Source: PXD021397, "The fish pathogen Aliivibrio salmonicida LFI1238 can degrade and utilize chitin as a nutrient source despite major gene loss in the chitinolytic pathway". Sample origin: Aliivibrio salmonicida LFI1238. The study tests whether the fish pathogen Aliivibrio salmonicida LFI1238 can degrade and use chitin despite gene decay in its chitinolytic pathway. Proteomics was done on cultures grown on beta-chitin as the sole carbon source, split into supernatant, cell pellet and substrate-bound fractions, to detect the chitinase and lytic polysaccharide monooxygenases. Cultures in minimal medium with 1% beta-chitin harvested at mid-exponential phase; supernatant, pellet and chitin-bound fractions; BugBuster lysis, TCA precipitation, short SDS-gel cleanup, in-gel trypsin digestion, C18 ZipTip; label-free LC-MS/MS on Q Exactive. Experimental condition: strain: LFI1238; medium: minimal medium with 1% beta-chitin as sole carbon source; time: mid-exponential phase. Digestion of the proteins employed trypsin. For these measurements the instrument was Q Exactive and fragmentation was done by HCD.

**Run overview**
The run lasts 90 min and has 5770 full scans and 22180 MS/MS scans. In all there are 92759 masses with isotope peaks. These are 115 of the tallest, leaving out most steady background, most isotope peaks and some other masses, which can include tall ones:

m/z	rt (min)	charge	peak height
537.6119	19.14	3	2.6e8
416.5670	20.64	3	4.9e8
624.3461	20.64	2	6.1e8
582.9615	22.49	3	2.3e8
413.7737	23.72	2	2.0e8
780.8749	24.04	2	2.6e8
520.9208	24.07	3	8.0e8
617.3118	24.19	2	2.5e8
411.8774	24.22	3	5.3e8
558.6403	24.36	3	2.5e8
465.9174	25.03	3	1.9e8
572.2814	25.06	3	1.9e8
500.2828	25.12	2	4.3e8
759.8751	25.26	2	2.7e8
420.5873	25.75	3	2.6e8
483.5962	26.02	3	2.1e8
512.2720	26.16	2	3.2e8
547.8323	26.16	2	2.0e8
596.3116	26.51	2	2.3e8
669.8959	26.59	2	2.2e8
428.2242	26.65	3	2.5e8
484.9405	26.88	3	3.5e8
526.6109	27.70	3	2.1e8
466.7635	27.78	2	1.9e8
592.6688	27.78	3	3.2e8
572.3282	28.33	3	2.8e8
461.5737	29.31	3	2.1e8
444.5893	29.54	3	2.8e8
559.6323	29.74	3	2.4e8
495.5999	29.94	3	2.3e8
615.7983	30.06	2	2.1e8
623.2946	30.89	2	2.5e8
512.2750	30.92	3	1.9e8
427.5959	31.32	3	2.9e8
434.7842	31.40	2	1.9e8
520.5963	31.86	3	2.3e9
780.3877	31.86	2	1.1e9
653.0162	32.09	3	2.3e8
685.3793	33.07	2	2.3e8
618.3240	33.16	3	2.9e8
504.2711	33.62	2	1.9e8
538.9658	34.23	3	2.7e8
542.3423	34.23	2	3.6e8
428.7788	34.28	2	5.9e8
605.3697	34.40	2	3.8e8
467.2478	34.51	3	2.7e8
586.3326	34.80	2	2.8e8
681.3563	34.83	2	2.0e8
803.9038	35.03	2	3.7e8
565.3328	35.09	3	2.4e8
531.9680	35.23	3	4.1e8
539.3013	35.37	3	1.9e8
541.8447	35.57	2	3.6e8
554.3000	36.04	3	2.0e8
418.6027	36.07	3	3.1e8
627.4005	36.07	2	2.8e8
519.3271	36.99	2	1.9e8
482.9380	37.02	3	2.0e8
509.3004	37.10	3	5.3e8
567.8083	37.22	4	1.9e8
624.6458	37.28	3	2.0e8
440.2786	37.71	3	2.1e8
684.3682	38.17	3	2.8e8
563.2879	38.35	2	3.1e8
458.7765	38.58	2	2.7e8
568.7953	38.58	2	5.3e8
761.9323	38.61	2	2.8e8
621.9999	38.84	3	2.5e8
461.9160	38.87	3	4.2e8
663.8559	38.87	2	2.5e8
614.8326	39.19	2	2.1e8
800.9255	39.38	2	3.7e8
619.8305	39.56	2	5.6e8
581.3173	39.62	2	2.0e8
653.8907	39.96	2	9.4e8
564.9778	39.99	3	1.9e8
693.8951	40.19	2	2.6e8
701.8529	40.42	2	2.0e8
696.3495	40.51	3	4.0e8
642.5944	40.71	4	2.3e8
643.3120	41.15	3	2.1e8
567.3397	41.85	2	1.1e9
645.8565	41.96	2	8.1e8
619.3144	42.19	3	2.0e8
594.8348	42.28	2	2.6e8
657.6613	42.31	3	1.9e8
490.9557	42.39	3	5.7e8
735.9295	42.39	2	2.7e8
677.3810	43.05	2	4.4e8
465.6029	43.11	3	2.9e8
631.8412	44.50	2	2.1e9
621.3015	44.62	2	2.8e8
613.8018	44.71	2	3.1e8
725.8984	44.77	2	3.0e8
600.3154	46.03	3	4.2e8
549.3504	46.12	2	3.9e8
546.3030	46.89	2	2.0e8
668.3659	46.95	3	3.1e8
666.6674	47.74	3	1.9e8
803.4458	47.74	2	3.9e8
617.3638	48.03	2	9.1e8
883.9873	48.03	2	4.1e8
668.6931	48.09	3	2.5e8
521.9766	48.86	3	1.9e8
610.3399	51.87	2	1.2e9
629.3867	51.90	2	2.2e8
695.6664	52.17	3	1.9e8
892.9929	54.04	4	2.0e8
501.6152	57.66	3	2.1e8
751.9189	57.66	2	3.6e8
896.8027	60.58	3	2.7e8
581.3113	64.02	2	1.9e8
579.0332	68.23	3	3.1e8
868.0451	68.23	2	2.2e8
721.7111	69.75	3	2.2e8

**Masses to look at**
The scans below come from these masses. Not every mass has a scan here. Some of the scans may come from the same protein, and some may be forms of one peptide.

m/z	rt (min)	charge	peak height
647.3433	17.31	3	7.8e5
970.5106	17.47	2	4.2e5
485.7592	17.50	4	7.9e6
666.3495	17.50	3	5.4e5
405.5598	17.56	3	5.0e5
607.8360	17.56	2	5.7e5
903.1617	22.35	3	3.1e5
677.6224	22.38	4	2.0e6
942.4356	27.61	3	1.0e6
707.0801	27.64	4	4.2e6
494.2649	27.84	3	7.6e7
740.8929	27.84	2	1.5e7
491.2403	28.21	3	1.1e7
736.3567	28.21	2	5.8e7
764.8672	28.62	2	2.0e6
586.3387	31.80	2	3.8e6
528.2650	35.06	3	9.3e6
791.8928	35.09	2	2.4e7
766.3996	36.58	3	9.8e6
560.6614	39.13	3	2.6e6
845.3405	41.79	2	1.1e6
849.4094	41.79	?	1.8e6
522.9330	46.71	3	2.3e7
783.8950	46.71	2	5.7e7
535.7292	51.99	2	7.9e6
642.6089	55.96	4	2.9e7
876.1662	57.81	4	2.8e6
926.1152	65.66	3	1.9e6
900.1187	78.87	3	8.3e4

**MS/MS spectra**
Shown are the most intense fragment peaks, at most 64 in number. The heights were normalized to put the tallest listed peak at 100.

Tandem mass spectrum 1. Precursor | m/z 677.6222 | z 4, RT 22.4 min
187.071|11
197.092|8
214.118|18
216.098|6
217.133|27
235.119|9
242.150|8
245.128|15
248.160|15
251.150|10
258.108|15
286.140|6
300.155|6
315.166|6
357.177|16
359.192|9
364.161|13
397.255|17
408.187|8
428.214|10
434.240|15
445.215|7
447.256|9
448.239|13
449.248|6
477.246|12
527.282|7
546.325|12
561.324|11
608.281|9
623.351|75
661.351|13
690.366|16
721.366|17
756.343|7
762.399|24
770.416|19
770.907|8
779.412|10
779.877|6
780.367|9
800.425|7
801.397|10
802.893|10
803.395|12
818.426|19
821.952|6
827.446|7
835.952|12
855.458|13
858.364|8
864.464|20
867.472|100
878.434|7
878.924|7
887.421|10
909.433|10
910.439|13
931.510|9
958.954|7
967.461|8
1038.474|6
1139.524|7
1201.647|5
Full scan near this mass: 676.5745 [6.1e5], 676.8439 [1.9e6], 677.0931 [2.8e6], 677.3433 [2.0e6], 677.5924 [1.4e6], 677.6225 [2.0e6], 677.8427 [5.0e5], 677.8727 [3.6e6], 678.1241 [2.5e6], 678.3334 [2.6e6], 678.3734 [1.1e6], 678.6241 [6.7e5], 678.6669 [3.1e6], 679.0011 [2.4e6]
Fragment assignments: y(3) = 397.255, y(5) = 623.351, y(6) = 770.416, y(7) = 867.472, y(7)++ = 434.240, b(3) = 242.150, b(4) = 357.177, b(5) = 428.214, b(6) = 527.282, b(17)++ = 864.464, b(17)-H2O++ = 855.458, internal ADA = 258.108, internal VAD = 286.140, internal KGE = 315.166, internal PEH = 364.161, internal PEHL = 477.246, internal PFPEH = 608.281, internal PFPEHL = 721.366
Proposed sequence: AVADAVIKHHGKGEVQSIPFPEHLK
Estimated confidence: high, 90%
Likely also present: SGSGRPNSDKVGTVTDSQIQEIAETK [z=4] - y(2) = 248.160, b(5) = 445.215, y(4) = 448.239, y(5) = 561.324, y(6) = 690.366, y(7) = 818.426, b(9) = 858.364, y(8) = 931.510

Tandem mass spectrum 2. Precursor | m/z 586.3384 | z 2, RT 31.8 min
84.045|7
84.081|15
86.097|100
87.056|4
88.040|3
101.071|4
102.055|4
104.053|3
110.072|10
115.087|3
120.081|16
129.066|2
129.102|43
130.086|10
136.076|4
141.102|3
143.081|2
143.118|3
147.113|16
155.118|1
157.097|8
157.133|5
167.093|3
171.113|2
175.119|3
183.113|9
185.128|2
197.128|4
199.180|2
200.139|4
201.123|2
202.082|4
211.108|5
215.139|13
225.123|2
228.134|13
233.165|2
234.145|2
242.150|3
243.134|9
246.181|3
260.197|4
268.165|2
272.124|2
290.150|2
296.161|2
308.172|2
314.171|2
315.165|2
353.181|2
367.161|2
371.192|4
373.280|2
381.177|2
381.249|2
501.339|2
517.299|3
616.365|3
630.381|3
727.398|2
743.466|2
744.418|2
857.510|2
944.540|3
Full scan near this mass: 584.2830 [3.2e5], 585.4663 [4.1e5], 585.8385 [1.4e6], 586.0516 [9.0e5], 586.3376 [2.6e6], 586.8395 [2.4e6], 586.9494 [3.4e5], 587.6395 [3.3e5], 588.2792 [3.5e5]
Fragment assignments: y(1) = 147.113, y(2) = 260.197, y(3) = 373.280, y(4) = 501.339, y(5) = 630.381, y(6) = 743.466, y(7) = 857.510, y(8) = 944.540, b(2) = 228.134, b(3) = 315.165, y(1)-H2O = 129.102, y(1)-NH3 = 130.086, b(2)-NH3 = 211.108, a(2) = 200.139, internal NS = 202.082, internal LE-CO = 215.139, internal LE-H2O = 225.123, internal QL = 242.150, internal LE = 243.134, internal LEQ-H2O = 353.181, internal LEQ = 371.192, Imm-E-H2O = 84.045, Imm-K-NH3 = 84.081, Imm-L/I = 86.097, Imm-N = 87.056, Imm-Q = 101.071, Imm-E = 102.055
Proposed sequence: INSNLEQLIK
Estimated confidence: very high, 99%

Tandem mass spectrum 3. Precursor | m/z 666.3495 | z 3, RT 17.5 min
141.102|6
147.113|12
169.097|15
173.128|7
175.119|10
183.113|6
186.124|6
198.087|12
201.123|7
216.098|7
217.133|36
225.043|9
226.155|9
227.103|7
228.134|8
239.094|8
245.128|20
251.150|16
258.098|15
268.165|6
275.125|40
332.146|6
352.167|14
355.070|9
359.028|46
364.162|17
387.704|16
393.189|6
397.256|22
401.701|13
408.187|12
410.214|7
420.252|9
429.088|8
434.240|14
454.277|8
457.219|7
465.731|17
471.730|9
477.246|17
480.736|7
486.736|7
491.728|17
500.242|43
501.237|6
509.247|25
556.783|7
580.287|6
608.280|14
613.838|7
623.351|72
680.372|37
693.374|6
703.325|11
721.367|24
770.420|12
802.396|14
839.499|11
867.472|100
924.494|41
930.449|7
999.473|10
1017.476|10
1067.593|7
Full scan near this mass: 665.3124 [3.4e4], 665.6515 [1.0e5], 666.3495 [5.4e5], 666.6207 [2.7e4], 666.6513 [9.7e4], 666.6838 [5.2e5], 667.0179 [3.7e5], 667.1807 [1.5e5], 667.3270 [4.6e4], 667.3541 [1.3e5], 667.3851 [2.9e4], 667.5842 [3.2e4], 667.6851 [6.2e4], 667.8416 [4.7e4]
Relative to scan 1, this peptide measures about 710.43 Da lighter. Recurring here: scan 1's y(3), y(5), y(6), y(7) and y(7)++. Shifted by that mass, divided by the ion's charge: scan 1's b(17)++ to 509.247 (b(9)++ here).
Fragment assignments: y(1) = 147.113, y(3) = 397.256, y(5) = 623.351, y(6) = 770.420, y(7) = 867.472, y(7)++ = 434.240, y(9) = 1067.593, b(2) = 275.125, b(3) = 332.146, b(6) = 703.325, b(6)++ = 352.167, b(7) = 802.396, b(7)++ = 401.701, b(8) = 930.449, b(8)++ = 465.731, b(9)++ = 509.247, b(4)-NH3 = 500.242, b(7)-NH3++ = 393.189, b(8)-NH3++ = 457.219, b(9)-H2O = 999.473, b(10)-H2O++ = 556.783, internal SI-CO = 173.128, internal SI-H2O = 183.113, internal QS-H2O = 198.087, internal SI = 201.123, internal QS = 216.098, internal PF-CO = 217.133, internal PE = 227.103, internal VQ = 228.134, internal PF = 245.128, internal HL = 251.150, internal PEH = 364.162, internal PEHL = 477.246, internal PFPEH = 608.280, internal PFPEHL = 721.367
Proposed sequence: HHGK(+57.02)GEVQSIPFPEHLK
Estimated confidence: moderate, 65%
Not ruled out: HHGKGE(+57.02)VQSIPFPEHLK, very low, 10%

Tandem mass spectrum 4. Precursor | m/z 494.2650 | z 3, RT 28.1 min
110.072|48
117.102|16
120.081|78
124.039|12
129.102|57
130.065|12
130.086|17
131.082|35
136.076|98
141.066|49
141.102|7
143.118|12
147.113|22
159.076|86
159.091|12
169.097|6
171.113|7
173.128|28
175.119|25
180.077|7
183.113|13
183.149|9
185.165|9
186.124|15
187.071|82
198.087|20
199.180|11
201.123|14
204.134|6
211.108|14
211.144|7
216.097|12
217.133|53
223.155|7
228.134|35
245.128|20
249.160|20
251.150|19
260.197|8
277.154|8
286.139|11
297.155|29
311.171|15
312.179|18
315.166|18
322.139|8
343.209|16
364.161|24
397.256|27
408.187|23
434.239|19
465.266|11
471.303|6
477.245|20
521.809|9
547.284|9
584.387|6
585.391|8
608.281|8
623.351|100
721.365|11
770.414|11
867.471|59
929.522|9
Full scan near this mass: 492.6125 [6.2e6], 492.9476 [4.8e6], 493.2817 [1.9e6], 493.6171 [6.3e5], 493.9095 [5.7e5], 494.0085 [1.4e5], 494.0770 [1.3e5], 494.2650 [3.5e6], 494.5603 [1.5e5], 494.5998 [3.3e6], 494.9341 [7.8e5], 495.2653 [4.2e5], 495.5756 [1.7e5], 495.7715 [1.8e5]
Compared with scan 1, the neutral mass is about 1226.69 Da lighter. Recurring here: scan 1's y(3), y(5), y(6), y(7) and y(7)++.
Fragment assignments: y(1) = 147.113, y(2) = 260.197, y(3) = 397.256, y(5) = 623.351, y(5)++ = 312.179, y(6) = 770.414, y(7) = 867.471, y(7)++ = 434.239, b(2) = 187.071, b(3) = 286.139, y(1)-H2O = 129.102, y(1)-NH3 = 130.086, a(2) = 159.076, internal VQS-H2O = 297.155, internal VQS = 315.166, internal PEH = 364.161, internal PEHL = 477.245, internal PFPEH = 608.281, internal PFPEHL = 721.365, Imm-H = 110.072, Imm-F = 120.081
Proposed sequence: GEVQSIPFPEHLK
Estimated confidence: very high, 99%

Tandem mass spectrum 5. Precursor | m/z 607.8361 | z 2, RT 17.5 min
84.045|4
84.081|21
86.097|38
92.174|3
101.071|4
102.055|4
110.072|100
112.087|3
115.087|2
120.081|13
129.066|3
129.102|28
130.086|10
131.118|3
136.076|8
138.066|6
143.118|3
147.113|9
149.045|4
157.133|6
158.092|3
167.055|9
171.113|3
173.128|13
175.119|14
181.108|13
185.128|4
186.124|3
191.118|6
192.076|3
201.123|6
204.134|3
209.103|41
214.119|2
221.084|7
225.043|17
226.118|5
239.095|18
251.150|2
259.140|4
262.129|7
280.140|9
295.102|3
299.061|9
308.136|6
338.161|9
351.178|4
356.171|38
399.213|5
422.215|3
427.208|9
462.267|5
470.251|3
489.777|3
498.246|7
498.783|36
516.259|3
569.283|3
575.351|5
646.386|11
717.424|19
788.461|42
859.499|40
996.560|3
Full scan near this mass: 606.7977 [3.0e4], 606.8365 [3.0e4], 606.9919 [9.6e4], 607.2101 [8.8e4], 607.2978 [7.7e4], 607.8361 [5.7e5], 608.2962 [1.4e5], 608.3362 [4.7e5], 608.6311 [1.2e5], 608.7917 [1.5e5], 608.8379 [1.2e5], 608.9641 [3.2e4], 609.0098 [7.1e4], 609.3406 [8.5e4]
Fragment assignments: y(1) = 175.119, y(4) = 462.267, y(5) = 575.351, y(6) = 646.386, y(7) = 717.424, y(8) = 788.461, y(9) = 859.499, y(10) = 996.560, y(10)++ = 498.783, b(3) = 356.171, b(4) = 427.208, b(5) = 498.246, b(6) = 569.283, b(10)++ = 470.251, y(1)-NH3 = 158.092, y(2)-NH3 = 259.140, y(10)-H2O++ = 489.777, b(3)-H2O = 338.161, a(2) = 191.118, a(4) = 399.213, internal AI-CO = 157.133, internal IS-CO = 173.128, internal AH-CO = 181.108, internal AI = 185.128, internal IS = 201.123, internal AH = 209.103, internal AAA = 214.119, internal AHA = 280.140, internal AHAA = 351.178, Imm-L/I = 86.097, Imm-H = 110.072, Imm-R-NH3 = 112.087, Imm-F = 120.081
Proposed sequence: FAHAAAAISVTR
Estimated confidence: very high, 99%

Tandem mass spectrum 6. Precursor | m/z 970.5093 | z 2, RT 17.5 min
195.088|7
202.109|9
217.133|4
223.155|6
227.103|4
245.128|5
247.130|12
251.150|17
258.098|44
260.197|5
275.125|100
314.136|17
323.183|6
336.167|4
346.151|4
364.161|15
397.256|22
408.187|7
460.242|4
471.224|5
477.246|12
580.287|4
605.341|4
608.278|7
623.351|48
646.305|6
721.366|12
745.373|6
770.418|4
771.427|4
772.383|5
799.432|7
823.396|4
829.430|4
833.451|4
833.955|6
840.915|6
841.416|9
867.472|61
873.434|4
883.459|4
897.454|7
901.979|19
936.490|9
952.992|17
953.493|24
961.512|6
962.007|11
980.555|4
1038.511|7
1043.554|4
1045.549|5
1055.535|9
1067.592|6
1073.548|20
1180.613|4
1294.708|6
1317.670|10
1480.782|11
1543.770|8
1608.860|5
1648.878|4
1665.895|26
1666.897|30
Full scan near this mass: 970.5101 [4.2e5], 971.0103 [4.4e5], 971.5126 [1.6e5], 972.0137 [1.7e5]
Against scan 4, the neutral mass is about 459.23 Da heavier. The peaks in common include scan 4's y(2), y(3), y(5), y(6) and y(7). Moved by the same mass: that scan's b(2) to 646.305 (b(6) here), b(3) to 745.373 (b(7) here).
Fragment assignments: y(2) = 260.197, y(3) = 397.256, y(5) = 623.351, y(6) = 770.418, y(7) = 867.472, y(8) = 980.555, y(9) = 1067.592, y(11) = 1294.708, y(13) = 1480.782, y(14) = 1608.860, y(15) = 1665.895, y(15)++ = 833.451, y(16)++ = 901.979, b(2) = 275.125, b(4) = 460.242, b(6) = 646.305, b(7) = 745.373, b(8) = 873.434, b(10) = 1073.548, b(12) = 1317.670, b(14) = 1543.770, b(14)++ = 772.383, b(15)++ = 840.915, b(16)++ = 897.454, y(5)-H2O = 605.341, y(15)-NH3 = 1648.878, b(3)-H2O = 314.136, b(10)-H2O = 1055.535, a(2) = 247.130, a(10) = 1045.549, precursor-H2O++ = 961.512, internal HG = 195.088, internal PF-CO = 217.133, internal HL-CO = 223.155, internal PE = 227.103, internal PF = 245.128, internal HL = 251.150, internal HGK = 323.183, internal PEH-H2O = 346.151, internal PEH = 364.161, internal PFPE = 471.224, internal PEHL = 477.246, internal PFPEH = 608.278, internal PFPEHL = 721.366, y(6) iso1 = 771.427, y(15)++ iso1 = 833.955, b(15)++ iso1 = 841.416, precursor-H2O++ iso1 = 962.007, y(15) iso1 = 1666.897
Proposed sequence: HHGKGEVQSIPFPEHLK
Estimated confidence: very high, 99%

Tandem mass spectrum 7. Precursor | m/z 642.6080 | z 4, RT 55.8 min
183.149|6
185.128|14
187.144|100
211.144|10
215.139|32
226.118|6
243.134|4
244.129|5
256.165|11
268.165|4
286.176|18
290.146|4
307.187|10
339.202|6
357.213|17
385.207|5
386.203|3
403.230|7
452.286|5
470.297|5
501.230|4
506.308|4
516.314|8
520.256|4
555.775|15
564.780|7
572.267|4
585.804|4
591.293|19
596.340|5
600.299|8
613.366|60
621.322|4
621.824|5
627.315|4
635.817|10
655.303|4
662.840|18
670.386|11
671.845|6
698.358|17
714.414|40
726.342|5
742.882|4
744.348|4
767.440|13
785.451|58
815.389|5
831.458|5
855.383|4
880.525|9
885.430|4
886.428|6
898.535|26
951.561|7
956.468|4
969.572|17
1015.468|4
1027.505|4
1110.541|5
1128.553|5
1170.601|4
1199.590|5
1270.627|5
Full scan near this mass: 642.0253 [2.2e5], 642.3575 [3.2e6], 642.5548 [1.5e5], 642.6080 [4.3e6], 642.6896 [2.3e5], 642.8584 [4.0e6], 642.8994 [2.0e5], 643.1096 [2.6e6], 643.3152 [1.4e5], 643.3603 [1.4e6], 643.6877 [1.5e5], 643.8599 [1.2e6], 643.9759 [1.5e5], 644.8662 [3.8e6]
Fragment assignments: nothing assigned
Proposed sequence: unassigned
Part of the spectrum fits: TIAAIEAGDKEAATAALAIATPLLDR [z=4] - b(2) = 215.139, b(3) = 286.176, y(2) = 290.146, b(4) = 357.213, y(3) = 403.230, b(5) = 470.297, y(4) = 516.314, y(5) = 613.366, y(6) = 714.414, y(7) = 785.451, y(8) = 898.535, y(9) = 969.572, b(12) = 1170.601

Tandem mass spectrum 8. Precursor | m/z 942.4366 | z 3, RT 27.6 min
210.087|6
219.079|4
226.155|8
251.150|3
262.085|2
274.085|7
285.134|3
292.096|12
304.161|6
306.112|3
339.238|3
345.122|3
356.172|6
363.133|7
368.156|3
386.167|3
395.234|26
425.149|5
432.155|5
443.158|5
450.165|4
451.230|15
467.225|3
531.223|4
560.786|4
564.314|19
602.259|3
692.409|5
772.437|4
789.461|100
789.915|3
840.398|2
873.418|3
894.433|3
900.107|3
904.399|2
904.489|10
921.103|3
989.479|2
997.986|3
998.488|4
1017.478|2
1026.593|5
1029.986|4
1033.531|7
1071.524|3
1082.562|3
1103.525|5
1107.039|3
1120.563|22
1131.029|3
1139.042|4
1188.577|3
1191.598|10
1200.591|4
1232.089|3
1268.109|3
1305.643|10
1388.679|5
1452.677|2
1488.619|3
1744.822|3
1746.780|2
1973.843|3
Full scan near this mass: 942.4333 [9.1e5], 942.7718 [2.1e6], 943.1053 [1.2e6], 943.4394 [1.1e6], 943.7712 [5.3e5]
Fragment assignments: y(2) = 304.161, y(3) = 451.230, y(4) = 564.314, y(5) = 692.409, y(6) = 789.461, y(6)++ = 395.234, y(7) = 904.489, y(8) = 1033.531, y(9) = 1120.563, y(9)++ = 560.786, y(10) = 1191.598, y(11) = 1305.643, y(12) = 1452.677, y(17)++ = 1029.986, y(18)++ = 1103.525, y(19)++ = 1139.042, y(20)++ = 1188.577, y(21)++ = 1232.089, b(3) = 292.096, b(4) = 363.133, b(5) = 450.165, b(9) = 904.399, b(10) = 1017.478, y(6)-NH3 = 772.437, y(12)-CH4SO = 1388.679, y(15)-CH4SO = 1744.822, y(17)-CH4SO++ = 997.986, y(18)-CH4SO++ = 1071.524, y(19)-CH4SO++ = 1107.039, b(3)-H2O = 274.085, b(4)-H2O = 345.122, b(5)-CH4SO = 386.167, b(5)-H2O = 432.155, b(6)-H2O = 531.223, b(7)-H2O = 602.259, b(9)-CH4SO = 840.398, precursor-CH4SO+++ = 921.103, internal M(+15.99)A = 219.079, internal PK = 226.155, internal HL = 251.150, internal M(+15.99)N = 262.085, internal FH = 285.134, internal SM(+15.99)A = 306.112, internal PKL = 339.238, internal AFH = 356.172, y(17)-CH4SO++ iso1 = 998.488
Proposed sequence: GSM(+15.99)ASVAFHLNNQM(+15.99)NASEDPKLFER
Estimated confidence: very high, 99%

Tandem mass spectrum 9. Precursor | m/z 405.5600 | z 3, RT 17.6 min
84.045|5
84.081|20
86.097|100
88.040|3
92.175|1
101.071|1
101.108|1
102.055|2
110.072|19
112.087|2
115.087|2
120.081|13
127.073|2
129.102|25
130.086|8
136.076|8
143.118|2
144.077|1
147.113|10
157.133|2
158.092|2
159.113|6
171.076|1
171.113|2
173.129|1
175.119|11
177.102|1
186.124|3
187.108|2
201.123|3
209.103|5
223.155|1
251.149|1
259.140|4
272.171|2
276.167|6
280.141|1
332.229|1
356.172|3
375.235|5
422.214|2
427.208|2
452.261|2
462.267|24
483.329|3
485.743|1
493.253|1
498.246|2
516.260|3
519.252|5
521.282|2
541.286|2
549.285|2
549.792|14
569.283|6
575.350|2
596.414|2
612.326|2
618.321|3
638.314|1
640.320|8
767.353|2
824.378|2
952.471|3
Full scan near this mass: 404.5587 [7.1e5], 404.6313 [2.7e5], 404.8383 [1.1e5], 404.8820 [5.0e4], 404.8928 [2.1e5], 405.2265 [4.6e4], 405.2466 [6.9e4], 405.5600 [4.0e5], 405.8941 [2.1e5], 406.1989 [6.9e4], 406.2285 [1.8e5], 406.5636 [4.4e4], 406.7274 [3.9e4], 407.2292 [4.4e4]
The same neutral mass as scan 5, at another charge and at about the same time. Shared peaks include scan 5's b(3), b(4), b(5), b(6), y(1), y(4) and y(5).
Fragment assignments: y(1) = 175.119, y(2) = 276.167, y(3) = 375.235, y(4) = 462.267, y(5) = 575.350, b(3) = 356.172, b(4) = 427.208, b(5) = 498.246, b(6) = 569.283, b(7) = 640.320, y(1)-NH3 = 158.092, y(2)-NH3 = 259.140, a(6) = 541.286, a(7) = 612.326, internal SV-CO = 159.113, internal IS-CO = 173.129, internal SV = 187.108, internal IS = 201.123, internal AH = 209.103, internal AHA = 280.141, Imm-L/I = 86.097, Imm-H = 110.072, Imm-R-NH3 = 112.087, Imm-F = 120.081
Proposed sequence: FAHAAAAISVTR
Estimated confidence: very high, 99%
Likely also present: KAIAVIVSQER [z=3] - b(5) = 483.329, y(4) = 519.252, b(6) = 596.414, y(5) = 618.321

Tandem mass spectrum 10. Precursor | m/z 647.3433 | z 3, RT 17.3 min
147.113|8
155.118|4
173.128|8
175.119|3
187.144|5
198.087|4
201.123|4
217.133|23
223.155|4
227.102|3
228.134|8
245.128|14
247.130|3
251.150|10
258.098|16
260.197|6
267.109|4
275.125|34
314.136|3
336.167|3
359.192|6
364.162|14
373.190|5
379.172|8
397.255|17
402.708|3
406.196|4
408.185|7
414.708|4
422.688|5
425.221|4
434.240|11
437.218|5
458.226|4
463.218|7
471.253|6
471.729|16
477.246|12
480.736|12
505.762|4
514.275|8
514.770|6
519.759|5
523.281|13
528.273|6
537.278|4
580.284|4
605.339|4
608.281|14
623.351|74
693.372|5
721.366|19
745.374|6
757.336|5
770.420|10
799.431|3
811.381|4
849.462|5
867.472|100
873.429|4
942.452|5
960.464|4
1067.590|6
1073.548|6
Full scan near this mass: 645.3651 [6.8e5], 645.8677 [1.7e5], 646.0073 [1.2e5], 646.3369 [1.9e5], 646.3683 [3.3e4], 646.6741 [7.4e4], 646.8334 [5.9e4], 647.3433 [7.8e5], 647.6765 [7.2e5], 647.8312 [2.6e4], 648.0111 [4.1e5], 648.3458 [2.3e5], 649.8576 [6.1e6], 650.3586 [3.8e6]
The same neutral mass as scan 6, in a different charge state and at about the same time. Recurring here: that scan's b(8), b(10), y(2), y(3), y(5), y(6), y(7) and y(9).
Fragment assignments: y(1) = 147.113, y(2) = 260.197, y(3) = 397.255, y(5) = 623.351, y(6) = 770.420, y(7) = 867.472, y(7)++ = 434.240, y(9) = 1067.590, b(2) = 275.125, b(7) = 745.374, b(7)++ = 373.190, b(8) = 873.429, b(8)++ = 437.218, b(9) = 960.464, b(9)++ = 480.736, b(10) = 1073.548, b(10)++ = 537.278, y(5)-H2O = 605.339, y(7)-H2O = 849.462, b(3)-H2O = 314.136, b(9)-H2O = 942.452, b(9)-H2O++ = 471.729, b(10)-H2O++ = 528.273, a(2) = 247.130, internal SI-CO = 173.128, internal SI = 201.123, internal PF-CO = 217.133, internal HL-CO = 223.155, internal PE = 227.102, internal VQ = 228.134, internal PF = 245.128, internal HL = 251.150, internal EH = 267.109, internal PEH = 364.162, internal PEHL = 477.246, internal PFPEH = 608.281, internal PFPEHL = 721.366
Proposed sequence: HHGKGEVQSIPFPEHLK
Estimated confidence: very high, 99%

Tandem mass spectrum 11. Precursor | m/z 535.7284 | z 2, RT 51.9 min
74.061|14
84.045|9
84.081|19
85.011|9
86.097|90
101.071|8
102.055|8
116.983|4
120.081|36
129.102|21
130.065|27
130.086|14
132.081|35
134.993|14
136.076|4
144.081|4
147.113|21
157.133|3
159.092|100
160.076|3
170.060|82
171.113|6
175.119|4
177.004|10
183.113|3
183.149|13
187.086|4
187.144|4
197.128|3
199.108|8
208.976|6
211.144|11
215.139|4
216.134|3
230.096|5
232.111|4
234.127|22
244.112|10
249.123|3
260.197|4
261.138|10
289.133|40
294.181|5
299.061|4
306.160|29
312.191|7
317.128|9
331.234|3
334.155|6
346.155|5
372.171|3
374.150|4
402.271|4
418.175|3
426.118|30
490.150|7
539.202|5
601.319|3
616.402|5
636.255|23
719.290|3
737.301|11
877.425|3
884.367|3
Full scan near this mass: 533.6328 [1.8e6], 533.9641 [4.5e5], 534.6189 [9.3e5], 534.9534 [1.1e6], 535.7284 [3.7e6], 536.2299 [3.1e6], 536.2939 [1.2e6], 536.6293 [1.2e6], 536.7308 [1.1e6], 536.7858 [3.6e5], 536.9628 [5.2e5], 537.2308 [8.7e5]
Fragment assignments: nothing assigned
Proposed sequence: no reliable match

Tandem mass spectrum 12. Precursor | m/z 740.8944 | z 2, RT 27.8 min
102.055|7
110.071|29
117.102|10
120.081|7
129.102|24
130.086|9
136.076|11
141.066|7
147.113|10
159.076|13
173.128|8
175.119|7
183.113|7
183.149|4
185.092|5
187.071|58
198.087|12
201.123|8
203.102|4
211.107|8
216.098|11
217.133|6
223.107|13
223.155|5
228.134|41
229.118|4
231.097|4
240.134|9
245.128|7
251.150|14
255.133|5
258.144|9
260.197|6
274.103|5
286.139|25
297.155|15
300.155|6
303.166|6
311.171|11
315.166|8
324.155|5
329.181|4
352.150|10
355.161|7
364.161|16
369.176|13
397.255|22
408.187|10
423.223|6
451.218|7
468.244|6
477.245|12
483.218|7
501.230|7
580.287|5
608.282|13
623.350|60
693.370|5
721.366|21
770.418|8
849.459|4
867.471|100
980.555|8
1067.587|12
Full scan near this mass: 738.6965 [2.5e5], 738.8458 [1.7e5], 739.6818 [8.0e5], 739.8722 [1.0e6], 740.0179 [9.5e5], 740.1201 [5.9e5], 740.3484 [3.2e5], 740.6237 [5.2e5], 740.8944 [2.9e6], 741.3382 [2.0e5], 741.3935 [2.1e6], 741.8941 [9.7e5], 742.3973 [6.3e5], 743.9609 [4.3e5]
The same neutral mass as scan 4, in a different charge state and at about the same time. Recurring here: that scan's b(2), b(3), y(1), y(2), y(3), y(5), y(6) and y(7).
Fragment assignments: y(1) = 147.113, y(2) = 260.197, y(3) = 397.255, y(5) = 623.350, y(6) = 770.418, y(7) = 867.471, y(8) = 980.555, y(9) = 1067.587, b(2) = 187.071, b(3) = 286.139, b(5) = 501.230, y(1)-H2O = 129.102, y(1)-NH3 = 130.086, y(7)-H2O = 849.459, b(5)-H2O = 483.218, a(2) = 159.076, a(3) = 258.144, internal SI-CO = 173.128, internal SI-H2O = 183.113, internal QS-H2O = 198.087, internal SI = 201.123, internal EV-H2O = 211.107, internal QS = 216.098, internal PF-CO = 217.133, internal HL-CO = 223.155, internal VQ = 228.134, internal EV = 229.118, internal PF = 245.128, internal HL = 251.150, internal VQS-H2O = 297.155, internal QSI-H2O = 311.171, internal VQS = 315.166, internal QSI = 329.181, internal PEH = 364.161, internal PEHL = 477.245, internal PFPEH = 608.282, internal PFPEHL = 721.366, Imm-E = 102.055, Imm-H = 110.071, Imm-F = 120.081
Proposed sequence: GEVQSIPFPEHLK
Estimated confidence: very high, 99%

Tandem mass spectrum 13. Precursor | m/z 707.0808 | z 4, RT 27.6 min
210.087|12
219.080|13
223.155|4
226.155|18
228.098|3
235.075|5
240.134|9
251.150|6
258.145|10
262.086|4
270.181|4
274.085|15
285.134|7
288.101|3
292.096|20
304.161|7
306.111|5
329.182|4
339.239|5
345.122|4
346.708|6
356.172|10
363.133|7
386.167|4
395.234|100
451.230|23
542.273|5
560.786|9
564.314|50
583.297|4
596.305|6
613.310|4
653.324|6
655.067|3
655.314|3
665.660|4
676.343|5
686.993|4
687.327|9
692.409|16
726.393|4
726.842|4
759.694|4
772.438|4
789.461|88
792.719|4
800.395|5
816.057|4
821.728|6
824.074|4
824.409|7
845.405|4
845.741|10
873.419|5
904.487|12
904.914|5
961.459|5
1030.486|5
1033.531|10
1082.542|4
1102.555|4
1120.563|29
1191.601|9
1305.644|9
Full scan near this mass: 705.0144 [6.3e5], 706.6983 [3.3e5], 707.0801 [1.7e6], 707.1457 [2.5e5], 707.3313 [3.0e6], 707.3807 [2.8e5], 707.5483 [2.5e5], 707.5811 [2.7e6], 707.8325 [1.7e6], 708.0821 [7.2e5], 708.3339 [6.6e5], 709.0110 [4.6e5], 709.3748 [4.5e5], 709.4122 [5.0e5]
Same neutral mass as scan 8, in a different charge state and at about the same time. Recurring here: scan 8's y(6), y(6)++, y(7), y(8), y(9), y(9)++, y(10) and y(11).
Fragment assignments: y(2) = 304.161, y(3) = 451.230, y(4) = 564.314, y(5) = 692.409, y(5)++ = 346.708, y(6) = 789.461, y(6)++ = 395.234, y(7) = 904.487, y(8) = 1033.531, y(9) = 1120.563, y(9)++ = 560.786, y(10) = 1191.601, y(10)++ = 596.305, y(11) = 1305.644, y(11)++ = 653.324, y(12)++ = 726.842, y(15)++ = 904.914, y(16)++ = 961.459, y(17)+++ = 686.993, y(19)+++ = 759.694, y(20)+++ = 792.719, y(21)+++ = 821.728, y(22)+++ = 845.405, b(3) = 292.096, b(4) = 363.133, y(6)-NH3 = 772.438, y(9)-H2O = 1102.555, b(3)-CH4SO = 228.098, b(3)-H2O = 274.085, b(4)-H2O = 345.122, b(5)-CH4SO = 386.167, internal M(+15.99)A = 219.080, internal HL-CO = 223.155, internal PK = 226.155, internal SM(+15.99) = 235.075, internal ASV-H2O = 240.134, internal HL = 251.150, internal ASV = 258.145, internal M(+15.99)N = 262.086, internal FH = 285.134, internal SM(+15.99)A-H2O = 288.101, internal SM(+15.99)A = 306.111, internal ASVA = 329.182, internal PKL = 339.239, internal AFH = 356.172, y(17)+++ iso1 = 687.327, y(22)+++ iso1 = 845.741
Proposed sequence: GSM(+15.99)ASVAFHLNNQM(+15.99)NASEDPKLFER
Estimated confidence: very high, 99%

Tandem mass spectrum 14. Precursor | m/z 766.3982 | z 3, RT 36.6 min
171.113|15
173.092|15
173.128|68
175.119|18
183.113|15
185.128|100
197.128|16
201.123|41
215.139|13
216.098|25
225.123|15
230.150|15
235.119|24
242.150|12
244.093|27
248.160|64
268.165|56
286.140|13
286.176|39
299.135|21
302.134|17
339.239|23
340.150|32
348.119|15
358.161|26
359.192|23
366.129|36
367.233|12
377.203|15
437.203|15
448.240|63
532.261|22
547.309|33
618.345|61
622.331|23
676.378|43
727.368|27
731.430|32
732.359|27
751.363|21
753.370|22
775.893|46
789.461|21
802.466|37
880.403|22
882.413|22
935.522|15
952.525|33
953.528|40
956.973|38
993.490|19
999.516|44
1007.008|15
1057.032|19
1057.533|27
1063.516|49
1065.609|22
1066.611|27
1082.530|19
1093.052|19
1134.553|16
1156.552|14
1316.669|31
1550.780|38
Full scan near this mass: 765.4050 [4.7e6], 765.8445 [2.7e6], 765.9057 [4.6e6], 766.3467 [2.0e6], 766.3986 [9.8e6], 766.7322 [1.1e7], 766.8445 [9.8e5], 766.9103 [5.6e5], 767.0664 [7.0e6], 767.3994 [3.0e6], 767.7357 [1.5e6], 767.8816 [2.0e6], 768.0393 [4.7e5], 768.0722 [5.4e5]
Fragment assignments: y(2) = 248.160, y(3) = 377.203, y(4) = 448.240, y(5) = 547.309, y(6) = 618.345, y(7) = 731.430, y(8) = 802.466, y(13) = 1316.669, y(14)++ = 727.368, y(15) = 1550.780, y(15)++ = 775.893, y(18)++ = 956.973, y(20)++ = 1057.032, b(2) = 185.128, b(3) = 286.176, y(2)-H2O = 230.150, y(3)-H2O = 359.192, b(3)-H2O = 268.165, b(4)-H2O = 367.233, internal AV = 171.113, internal AT = 173.092, internal TV-CO = 173.128, internal TV-H2O = 183.113, internal TV = 201.123, internal TN = 216.098, internal PH = 235.119, internal AVA = 242.150, internal AET = 302.134, y(20)++ iso1 = 1057.533
Proposed sequence: IATVTNFPHGNDDIAIAVAETK
Estimated confidence: very high, 99%

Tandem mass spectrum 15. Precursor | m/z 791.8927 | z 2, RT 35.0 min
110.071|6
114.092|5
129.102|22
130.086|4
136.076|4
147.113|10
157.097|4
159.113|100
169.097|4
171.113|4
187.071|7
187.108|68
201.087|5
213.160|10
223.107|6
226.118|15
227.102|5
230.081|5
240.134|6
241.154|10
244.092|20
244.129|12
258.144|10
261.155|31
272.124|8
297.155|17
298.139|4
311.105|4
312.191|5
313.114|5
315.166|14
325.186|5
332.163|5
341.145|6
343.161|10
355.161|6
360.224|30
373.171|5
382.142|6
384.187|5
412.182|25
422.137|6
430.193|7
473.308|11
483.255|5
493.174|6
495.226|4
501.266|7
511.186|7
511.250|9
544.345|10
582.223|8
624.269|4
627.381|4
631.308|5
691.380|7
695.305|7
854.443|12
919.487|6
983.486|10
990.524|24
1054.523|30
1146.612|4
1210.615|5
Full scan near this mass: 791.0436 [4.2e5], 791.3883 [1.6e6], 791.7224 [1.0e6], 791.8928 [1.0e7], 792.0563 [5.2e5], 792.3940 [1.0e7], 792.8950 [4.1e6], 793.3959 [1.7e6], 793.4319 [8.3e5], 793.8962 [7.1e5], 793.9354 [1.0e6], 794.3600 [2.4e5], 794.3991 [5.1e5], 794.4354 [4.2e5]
Fragment assignments: y(1) = 147.113, y(2) = 261.155, y(3) = 360.224, y(4) = 473.308, y(5) = 544.345, y(6) = 691.380, y(7) = 854.443, y(8) = 983.486, y(9) = 1054.523, y(11) = 1210.615, b(2) = 187.108, b(3) = 258.144, b(4) = 373.171, b(5) = 430.193, y(1)-H2O = 129.102, y(1)-NH3 = 130.086, y(2)-NH3 = 244.129, y(6)-CH4SO = 627.381, y(8)-CH4SO = 919.487, y(9)-CH4SO = 990.524, y(11)-CH4SO = 1146.612, b(2)-H2O = 169.097, b(3)-H2O = 240.134, b(4)-H2O = 355.161, b(5)-H2O = 412.182, b(6)-H2O = 511.250, a(2) = 159.113, internal GV = 157.097, internal VA = 171.113, internal AD = 187.071, internal AE = 201.087, internal IV = 213.160, internal ADG = 244.092, internal DGV = 272.124, internal YM(+15.99) = 311.105, internal M(+15.99)AI = 332.163, internal VADG = 343.161, internal YM(+15.99)A = 382.142, internal YM(+15.99)AI = 495.226, internal AEYM(+15.99) = 511.186, Imm-Y = 136.076
Proposed sequence: SVADGVAEYM(+15.99)AIVNK
Estimated confidence: very high, 99%

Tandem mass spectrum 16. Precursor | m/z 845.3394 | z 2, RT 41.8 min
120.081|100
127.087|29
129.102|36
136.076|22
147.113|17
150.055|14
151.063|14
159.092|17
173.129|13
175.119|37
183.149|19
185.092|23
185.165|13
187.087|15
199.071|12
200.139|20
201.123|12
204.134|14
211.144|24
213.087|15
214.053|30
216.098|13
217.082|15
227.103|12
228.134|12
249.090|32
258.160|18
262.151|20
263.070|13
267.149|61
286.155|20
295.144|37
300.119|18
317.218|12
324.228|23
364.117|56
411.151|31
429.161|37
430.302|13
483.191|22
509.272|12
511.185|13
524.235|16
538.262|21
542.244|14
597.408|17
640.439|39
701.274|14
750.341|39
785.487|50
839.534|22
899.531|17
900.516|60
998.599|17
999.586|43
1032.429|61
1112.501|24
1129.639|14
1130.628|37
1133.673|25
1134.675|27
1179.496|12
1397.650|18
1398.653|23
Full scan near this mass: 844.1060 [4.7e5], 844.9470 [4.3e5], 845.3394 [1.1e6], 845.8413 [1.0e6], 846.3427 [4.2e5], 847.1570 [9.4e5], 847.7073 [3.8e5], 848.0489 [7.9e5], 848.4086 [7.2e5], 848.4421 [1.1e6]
Fragment assignments: nothing assigned
Proposed sequence: unidentified

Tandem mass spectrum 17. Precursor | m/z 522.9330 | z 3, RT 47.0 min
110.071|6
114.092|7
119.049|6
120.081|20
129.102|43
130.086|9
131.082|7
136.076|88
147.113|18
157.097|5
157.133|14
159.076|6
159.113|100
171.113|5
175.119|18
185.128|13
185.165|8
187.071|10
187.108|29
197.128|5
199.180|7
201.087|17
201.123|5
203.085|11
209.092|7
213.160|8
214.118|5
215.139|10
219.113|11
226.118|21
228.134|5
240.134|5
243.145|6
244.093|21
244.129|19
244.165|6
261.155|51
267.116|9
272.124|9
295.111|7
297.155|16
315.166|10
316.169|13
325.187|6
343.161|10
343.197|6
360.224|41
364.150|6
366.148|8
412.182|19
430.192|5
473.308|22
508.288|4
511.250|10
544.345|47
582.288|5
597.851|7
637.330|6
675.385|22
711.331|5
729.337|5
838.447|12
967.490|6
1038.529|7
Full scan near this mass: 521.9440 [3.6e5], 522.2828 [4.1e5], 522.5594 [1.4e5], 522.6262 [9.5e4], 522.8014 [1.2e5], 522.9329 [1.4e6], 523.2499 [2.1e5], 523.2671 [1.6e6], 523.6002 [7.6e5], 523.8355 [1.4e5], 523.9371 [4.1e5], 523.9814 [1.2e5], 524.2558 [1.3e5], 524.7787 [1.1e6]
Relative to scan 15, this peptide measures about 15.99 Da lighter. The peaks in common include scan 15's b(2), b(5), y(1), y(2), y(3), y(4) and y(5). Shifted by that mass: scan 15's y(6) to 675.385, y(7) to 838.447, y(8) to 967.490, y(9) to 1038.529.
Fragment assignments: y(1) = 147.113, y(2) = 261.155, y(2)++ = 131.082, y(3) = 360.224, y(4) = 473.308, y(5) = 544.345, y(6) = 675.385, y(7) = 838.447, y(8) = 967.490, y(9) = 1038.529, b(2) = 187.108, b(5) = 430.192, b(8) = 729.337, y(1)-H2O = 129.102, y(1)-NH3 = 130.086, y(2)-H2O = 243.145, y(2)-NH3 = 244.129, y(3)-NH3 = 343.197, b(3)-H2O = 240.134, b(5)-H2O = 412.182, b(6)-H2O = 511.250, b(7)-H2O = 582.288, b(8)-H2O = 711.331, a(2) = 159.113, internal GV = 157.097, internal AI-CO = 157.133, internal AD-CO = 159.076, internal VA = 171.113, internal AI = 185.128, internal IV-CO = 185.165, internal AD = 187.071, internal AE = 201.087, internal MA = 203.085, internal IV = 213.160, internal VN = 214.118, internal GVA = 228.134, internal ADG = 244.093, internal YM-CO = 267.116, internal DGV = 272.124, internal YM = 295.111, internal MAI = 316.169, internal VADG = 343.161, internal AEY = 364.150, internal YMA = 366.148, Imm-Y = 136.076
Proposed sequence: SVADGVAEYMAIVNK
Estimated confidence: very high, 99%

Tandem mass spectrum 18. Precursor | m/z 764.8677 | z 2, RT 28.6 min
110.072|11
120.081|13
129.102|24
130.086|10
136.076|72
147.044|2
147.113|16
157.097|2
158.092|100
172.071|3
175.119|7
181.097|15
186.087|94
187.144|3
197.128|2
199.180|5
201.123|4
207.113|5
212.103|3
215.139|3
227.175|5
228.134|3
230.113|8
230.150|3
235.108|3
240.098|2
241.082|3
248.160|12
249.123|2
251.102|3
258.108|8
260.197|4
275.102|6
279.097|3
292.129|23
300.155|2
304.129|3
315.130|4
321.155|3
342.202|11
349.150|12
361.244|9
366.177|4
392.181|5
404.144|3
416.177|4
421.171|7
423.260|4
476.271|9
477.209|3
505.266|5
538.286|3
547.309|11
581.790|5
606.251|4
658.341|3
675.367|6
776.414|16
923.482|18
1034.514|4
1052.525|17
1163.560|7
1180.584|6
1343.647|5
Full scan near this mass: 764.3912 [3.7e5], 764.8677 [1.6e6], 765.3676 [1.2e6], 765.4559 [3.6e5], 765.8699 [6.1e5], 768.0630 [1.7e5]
Fragment assignments: y(1) = 147.113, y(2) = 248.160, y(3) = 361.244, y(4) = 476.271, y(5) = 547.309, y(6) = 675.367, y(7) = 776.414, y(8) = 923.482, y(9) = 1052.525, y(10) = 1180.584, y(11) = 1343.647, b(2) = 186.087, b(3) = 349.150, b(4) = 477.209, b(5) = 606.251, y(1)-H2O = 129.102, y(1)-NH3 = 130.086, y(2)-H2O = 230.150, y(6)-NH3 = 658.341, y(9)-H2O = 1034.514, y(10)-NH3 = 1163.560, y(10)-H2O++ = 581.790, a(2) = 158.092, a(3) = 321.155, internal LT-CO = 187.144, internal LT-H2O = 197.128, internal AY-CO = 207.113, internal TQ-H2O = 212.103, internal LT = 215.139, internal TQ = 230.113, internal AY = 235.108, internal QE-H2O = 240.098, internal FT = 249.123, internal QE = 258.108, internal YQ = 292.129, internal ADL = 300.155, internal QAD = 315.130, internal TQAD = 416.177, internal YQE = 421.171, Imm-F = 120.081, Imm-Y = 136.076
Proposed sequence: (+57.02)-GAYQEFTQADLTK
Estimated confidence: moderate, 75%

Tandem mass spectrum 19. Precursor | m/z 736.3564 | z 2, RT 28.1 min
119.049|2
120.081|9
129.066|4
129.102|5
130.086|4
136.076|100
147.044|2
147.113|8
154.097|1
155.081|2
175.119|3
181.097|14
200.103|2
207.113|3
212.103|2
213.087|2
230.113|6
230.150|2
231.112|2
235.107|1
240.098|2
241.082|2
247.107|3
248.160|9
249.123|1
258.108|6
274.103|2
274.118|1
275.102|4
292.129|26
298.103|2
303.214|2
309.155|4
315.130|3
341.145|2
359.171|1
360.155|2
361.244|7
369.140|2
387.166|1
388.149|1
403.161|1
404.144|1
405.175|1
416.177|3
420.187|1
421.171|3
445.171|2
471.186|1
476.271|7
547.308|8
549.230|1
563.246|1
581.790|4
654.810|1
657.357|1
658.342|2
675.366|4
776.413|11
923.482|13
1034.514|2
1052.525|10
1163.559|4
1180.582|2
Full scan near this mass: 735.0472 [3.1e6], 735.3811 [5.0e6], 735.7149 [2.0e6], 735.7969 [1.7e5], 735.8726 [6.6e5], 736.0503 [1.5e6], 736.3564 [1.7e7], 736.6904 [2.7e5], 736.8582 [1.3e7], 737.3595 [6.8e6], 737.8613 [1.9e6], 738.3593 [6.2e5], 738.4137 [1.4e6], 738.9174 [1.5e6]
Fragment assignments: y(1) = 147.113, y(2) = 248.160, y(3) = 361.244, y(4) = 476.271, y(5) = 547.308, y(6) = 675.366, y(7) = 776.413, y(8) = 923.482, y(9) = 1052.525, y(10) = 1180.582, b(2) = 129.066, b(3) = 292.129, b(4) = 420.187, b(5) = 549.230, y(1)-H2O = 129.102, y(1)-NH3 = 130.086, y(2)-H2O = 230.150, y(6)-H2O = 657.357, y(6)-NH3 = 658.342, y(9)-H2O = 1034.514, y(10)-NH3 = 1163.559, y(10)-H2O++ = 581.790, b(3)-H2O = 274.118, b(4)-NH3 = 403.161, internal QA = 200.103, internal AY-CO = 207.113, internal TQ-H2O = 212.103, internal TQ = 230.113, internal FT-H2O = 231.112, internal AY = 235.107, internal QE-H2O = 240.098, internal FT = 249.123, internal QE = 258.108, internal QAD = 315.130, internal QEF-H2O = 387.166, internal QEF = 405.175, internal TQAD = 416.177, internal YQE = 421.171, Imm-F = 120.081, Imm-Y = 136.076
Proposed sequence: GAYQEFTQADLTK
Estimated confidence: very high, 99%

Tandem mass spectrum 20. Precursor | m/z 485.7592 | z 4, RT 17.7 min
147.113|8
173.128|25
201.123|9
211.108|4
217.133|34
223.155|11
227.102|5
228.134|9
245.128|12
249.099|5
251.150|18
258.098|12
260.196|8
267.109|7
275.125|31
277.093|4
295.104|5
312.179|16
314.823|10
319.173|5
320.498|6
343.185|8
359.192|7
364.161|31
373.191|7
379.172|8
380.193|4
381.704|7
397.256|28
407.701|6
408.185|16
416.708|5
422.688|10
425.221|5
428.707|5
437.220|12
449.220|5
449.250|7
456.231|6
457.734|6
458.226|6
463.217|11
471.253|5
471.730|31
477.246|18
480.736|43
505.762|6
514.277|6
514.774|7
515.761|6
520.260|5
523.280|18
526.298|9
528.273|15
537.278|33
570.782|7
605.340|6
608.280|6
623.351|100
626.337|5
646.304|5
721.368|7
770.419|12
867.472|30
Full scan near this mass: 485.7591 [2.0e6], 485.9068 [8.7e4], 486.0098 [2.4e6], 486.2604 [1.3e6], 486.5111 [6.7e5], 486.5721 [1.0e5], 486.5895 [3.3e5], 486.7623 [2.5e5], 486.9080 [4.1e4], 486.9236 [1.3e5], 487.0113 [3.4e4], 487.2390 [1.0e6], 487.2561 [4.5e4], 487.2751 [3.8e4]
The same neutral mass as scan 10, at another charge and at about the same time. The peaks in common include that scan's b(9)++, b(10)++, y(1), y(2), y(3), y(5), y(6) and y(7).
Fragment assignments: y(1) = 147.113, y(2) = 260.196, y(3) = 397.256, y(4) = 526.298, y(5) = 623.351, y(5)++ = 312.179, y(6) = 770.419, y(7) = 867.472, b(2) = 275.125, b(6) = 646.304, b(7)++ = 373.191, b(8)++ = 437.220, b(9)++ = 480.736, b(10)++ = 537.278, y(5)-H2O = 605.340, b(8)-NH3++ = 428.707, b(9)-H2O++ = 471.730, b(10)-H2O++ = 528.273, internal SI-CO = 173.128, internal SI = 201.123, internal PF-CO = 217.133, internal HL-CO = 223.155, internal PE = 227.102, internal VQ = 228.134, internal PF = 245.128, internal EH-H2O = 249.099, internal HL = 251.150, internal EH = 267.109, internal PEH = 364.161, internal EHL = 380.193, internal PEHL = 477.246, internal PFPEH = 608.280, internal PFPEHL = 721.368
Proposed sequence: HHGKGEVQSIPFPEHLK
Estimated confidence: very high, 99%

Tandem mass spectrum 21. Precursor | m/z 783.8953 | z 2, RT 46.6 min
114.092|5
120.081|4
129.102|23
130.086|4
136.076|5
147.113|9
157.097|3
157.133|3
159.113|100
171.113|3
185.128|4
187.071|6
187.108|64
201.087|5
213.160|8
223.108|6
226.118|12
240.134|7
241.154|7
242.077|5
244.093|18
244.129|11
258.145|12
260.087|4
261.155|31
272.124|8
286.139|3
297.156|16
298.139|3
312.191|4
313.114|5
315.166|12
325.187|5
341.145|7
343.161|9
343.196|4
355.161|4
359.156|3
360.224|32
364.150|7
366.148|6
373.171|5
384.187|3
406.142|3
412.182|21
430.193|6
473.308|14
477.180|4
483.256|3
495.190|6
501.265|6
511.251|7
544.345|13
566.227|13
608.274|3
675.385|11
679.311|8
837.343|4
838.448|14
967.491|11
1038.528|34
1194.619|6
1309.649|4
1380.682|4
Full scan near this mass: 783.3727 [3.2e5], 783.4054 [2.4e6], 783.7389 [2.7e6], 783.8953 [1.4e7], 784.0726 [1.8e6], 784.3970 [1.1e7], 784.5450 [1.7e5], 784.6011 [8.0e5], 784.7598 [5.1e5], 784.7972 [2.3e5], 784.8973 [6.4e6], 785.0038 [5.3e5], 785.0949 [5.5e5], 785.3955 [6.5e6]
Same neutral mass as scan 17, at another charge and at about the same time. Shared peaks include that scan's y(2), y(3), y(4), y(5), y(6), y(7), y(8) and y(9).
Fragment assignments: y(1) = 147.113, y(2) = 261.155, y(3) = 360.224, y(4) = 473.308, y(5) = 544.345, y(6) = 675.385, y(7) = 838.448, y(8) = 967.491, y(9) = 1038.528, y(11) = 1194.619, y(12) = 1309.649, y(13) = 1380.682, b(2) = 187.108, b(3) = 258.145, b(4) = 373.171, b(5) = 430.193, y(1)-H2O = 129.102, y(1)-NH3 = 130.086, y(2)-NH3 = 244.129, y(3)-NH3 = 343.196, b(3)-H2O = 240.134, b(4)-H2O = 355.161, b(5)-H2O = 412.182, b(6)-H2O = 511.251, a(2) = 159.113, internal GV = 157.097, internal AI-CO = 157.133, internal VA = 171.113, internal AI = 185.128, internal AD = 187.071, internal AE = 201.087, internal IV = 213.160, internal ADG = 244.093, internal DGV = 272.124, internal VAD = 286.139, internal VADG = 343.161, internal AEY = 364.150, internal YMA = 366.148, internal AEYM = 495.190, Imm-Y = 136.076
Proposed sequence: SVADGVAEYMAIVNK
Estimated confidence: very high, 99%

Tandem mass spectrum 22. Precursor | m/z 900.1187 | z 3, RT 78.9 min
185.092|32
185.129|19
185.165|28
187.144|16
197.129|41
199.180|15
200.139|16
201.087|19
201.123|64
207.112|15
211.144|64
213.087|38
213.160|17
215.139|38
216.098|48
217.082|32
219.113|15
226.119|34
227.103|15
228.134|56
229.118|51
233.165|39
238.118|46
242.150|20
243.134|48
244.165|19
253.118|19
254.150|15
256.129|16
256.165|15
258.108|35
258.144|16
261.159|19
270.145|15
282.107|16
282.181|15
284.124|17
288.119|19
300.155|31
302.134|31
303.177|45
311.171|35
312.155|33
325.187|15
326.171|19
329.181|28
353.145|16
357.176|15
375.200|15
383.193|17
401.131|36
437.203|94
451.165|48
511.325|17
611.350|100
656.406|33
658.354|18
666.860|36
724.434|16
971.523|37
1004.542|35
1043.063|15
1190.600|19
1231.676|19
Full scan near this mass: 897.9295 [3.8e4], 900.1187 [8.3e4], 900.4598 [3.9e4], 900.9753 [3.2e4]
Fragment assignments: y(2) = 253.118, y(4) = 437.203, b(10) = 1004.542, b(12) = 1231.676, b(7)-H2O = 658.354
Proposed sequence: FGASSLLTNLLNTLEVTAETADPSAY
Estimated confidence: low, 60%

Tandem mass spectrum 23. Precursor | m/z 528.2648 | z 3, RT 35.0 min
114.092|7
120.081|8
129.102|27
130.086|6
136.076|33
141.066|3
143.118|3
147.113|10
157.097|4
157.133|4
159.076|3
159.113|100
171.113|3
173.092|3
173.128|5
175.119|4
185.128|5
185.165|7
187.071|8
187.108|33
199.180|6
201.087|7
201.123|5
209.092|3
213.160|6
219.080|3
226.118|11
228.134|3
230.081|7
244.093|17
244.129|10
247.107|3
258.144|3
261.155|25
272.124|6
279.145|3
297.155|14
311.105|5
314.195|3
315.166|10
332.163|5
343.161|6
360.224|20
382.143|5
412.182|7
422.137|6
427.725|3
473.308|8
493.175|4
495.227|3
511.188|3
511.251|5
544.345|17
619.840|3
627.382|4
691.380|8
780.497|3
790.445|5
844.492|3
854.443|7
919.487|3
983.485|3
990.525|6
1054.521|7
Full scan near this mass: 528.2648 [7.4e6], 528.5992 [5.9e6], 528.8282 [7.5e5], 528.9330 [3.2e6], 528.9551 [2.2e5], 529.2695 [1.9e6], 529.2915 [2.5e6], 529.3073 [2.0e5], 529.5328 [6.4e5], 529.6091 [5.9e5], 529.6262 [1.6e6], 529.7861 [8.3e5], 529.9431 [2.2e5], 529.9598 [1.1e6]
Same neutral mass as scan 15, in a different charge state and at about the same time. The peaks in common include that scan's y(2), y(3), y(4), y(5), y(6), y(7), y(8) and y(9).
Fragment assignments: y(1) = 147.113, y(2) = 261.155, y(3) = 360.224, y(4) = 473.308, y(5) = 544.345, y(6) = 691.380, y(7) = 854.443, y(7)++ = 427.725, y(8) = 983.485, y(9) = 1054.521, b(2) = 187.108, b(3) = 258.144, y(1)-H2O = 129.102, y(1)-NH3 = 130.086, y(2)-NH3 = 244.129, y(6)-CH4SO = 627.382, y(7)-CH4SO = 790.445, y(8)-CH4SO = 919.487, y(9)-CH4SO = 990.525, b(5)-H2O = 412.182, b(6)-H2O = 511.251, a(2) = 159.113, internal VA-CO = 143.118, internal GV = 157.097, internal AI-CO = 157.133, internal AD-CO = 159.076, internal VA = 171.113, internal AE-CO = 173.092, internal AI = 185.128, internal IV-CO = 185.165, internal AD = 187.071, internal AE = 201.087, internal IV = 213.160, internal M(+15.99)A = 219.080, internal GVA = 228.134, internal ADG = 244.093, internal DGV = 272.124, internal YM(+15.99) = 311.105, internal M(+15.99)AI = 332.163, internal VADG = 343.161, internal YM(+15.99)A = 382.143, internal YM(+15.99)AI = 495.227, internal AEYM(+15.99) = 511.188, Imm-Y = 136.076
Proposed sequence: SVADGVAEYM(+15.99)AIVNK
Estimated confidence: very high, 99%

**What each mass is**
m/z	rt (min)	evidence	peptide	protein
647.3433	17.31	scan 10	HHGKGEVQSIPFPEHLK	hldD
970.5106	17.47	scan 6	HHGKGEVQSIPFPEHLK	hldD
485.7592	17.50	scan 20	HHGKGEVQSIPFPEHLK	hldD
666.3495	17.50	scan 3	HHGK(+57.02)GEVQSIPFPEHLK (uncertain)	hldD, if the peptide is right
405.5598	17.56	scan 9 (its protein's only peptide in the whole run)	FAHAAAAISVTR	rbsK (rests on one peptide)
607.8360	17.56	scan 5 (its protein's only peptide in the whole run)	FAHAAAAISVTR	rbsK (rests on one peptide)
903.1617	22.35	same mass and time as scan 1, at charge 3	AVADAVIKHHGKGEVQSIPFPEHLK	hldD
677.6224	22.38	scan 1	AVADAVIKHHGKGEVQSIPFPEHLK	hldD
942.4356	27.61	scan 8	GSM(+15.99)ASVAFHLNNQM(+15.99)NASEDPKLFER	hldD
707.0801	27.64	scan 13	GSM(+15.99)ASVAFHLNNQM(+15.99)NASEDPKLFER	hldD
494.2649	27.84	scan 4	GEVQSIPFPEHLK	hldD
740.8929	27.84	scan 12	GEVQSIPFPEHLK	hldD
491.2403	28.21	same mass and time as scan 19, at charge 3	GAYQEFTQADLTK	hldD
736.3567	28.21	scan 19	GAYQEFTQADLTK	hldD
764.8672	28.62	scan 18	(+57.02)-GAYQEFTQADLTK (uncertain)	hldD, if the peptide is right
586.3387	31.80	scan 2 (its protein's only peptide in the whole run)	INSNLEQLIK	Arylesterase (B6EQR1) (rests on one peptide)
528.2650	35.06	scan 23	SVADGVAEYM(+15.99)AIVNK	hldD
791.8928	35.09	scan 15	SVADGVAEYM(+15.99)AIVNK	hldD
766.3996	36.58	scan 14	IATVTNFPHGNDDIAIAVAETK	deoC
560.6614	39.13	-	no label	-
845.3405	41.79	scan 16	no label	-
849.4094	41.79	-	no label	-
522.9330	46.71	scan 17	SVADGVAEYMAIVNK	hldD
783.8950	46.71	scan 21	SVADGVAEYMAIVNK	hldD
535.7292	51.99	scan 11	no label	-
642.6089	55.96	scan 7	no label	-
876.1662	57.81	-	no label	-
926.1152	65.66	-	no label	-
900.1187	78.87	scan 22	FGASSLLTNLLNTLEVTAETADPSAY (uncertain)	deoC, if the peptide is right

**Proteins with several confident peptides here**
- Scans 1, 4, 6, 8, 10, 12, 13, 15, 17, 19, 20, 21 and 23: 6 peptides of ADP-L-glycero-D-manno-heptose-6-epimerase (hldD, B6EPB6). These scans cover residues 184-208, 250-287 and 299-313 of its 313 residues. Scans 3 and 18 may belong here too.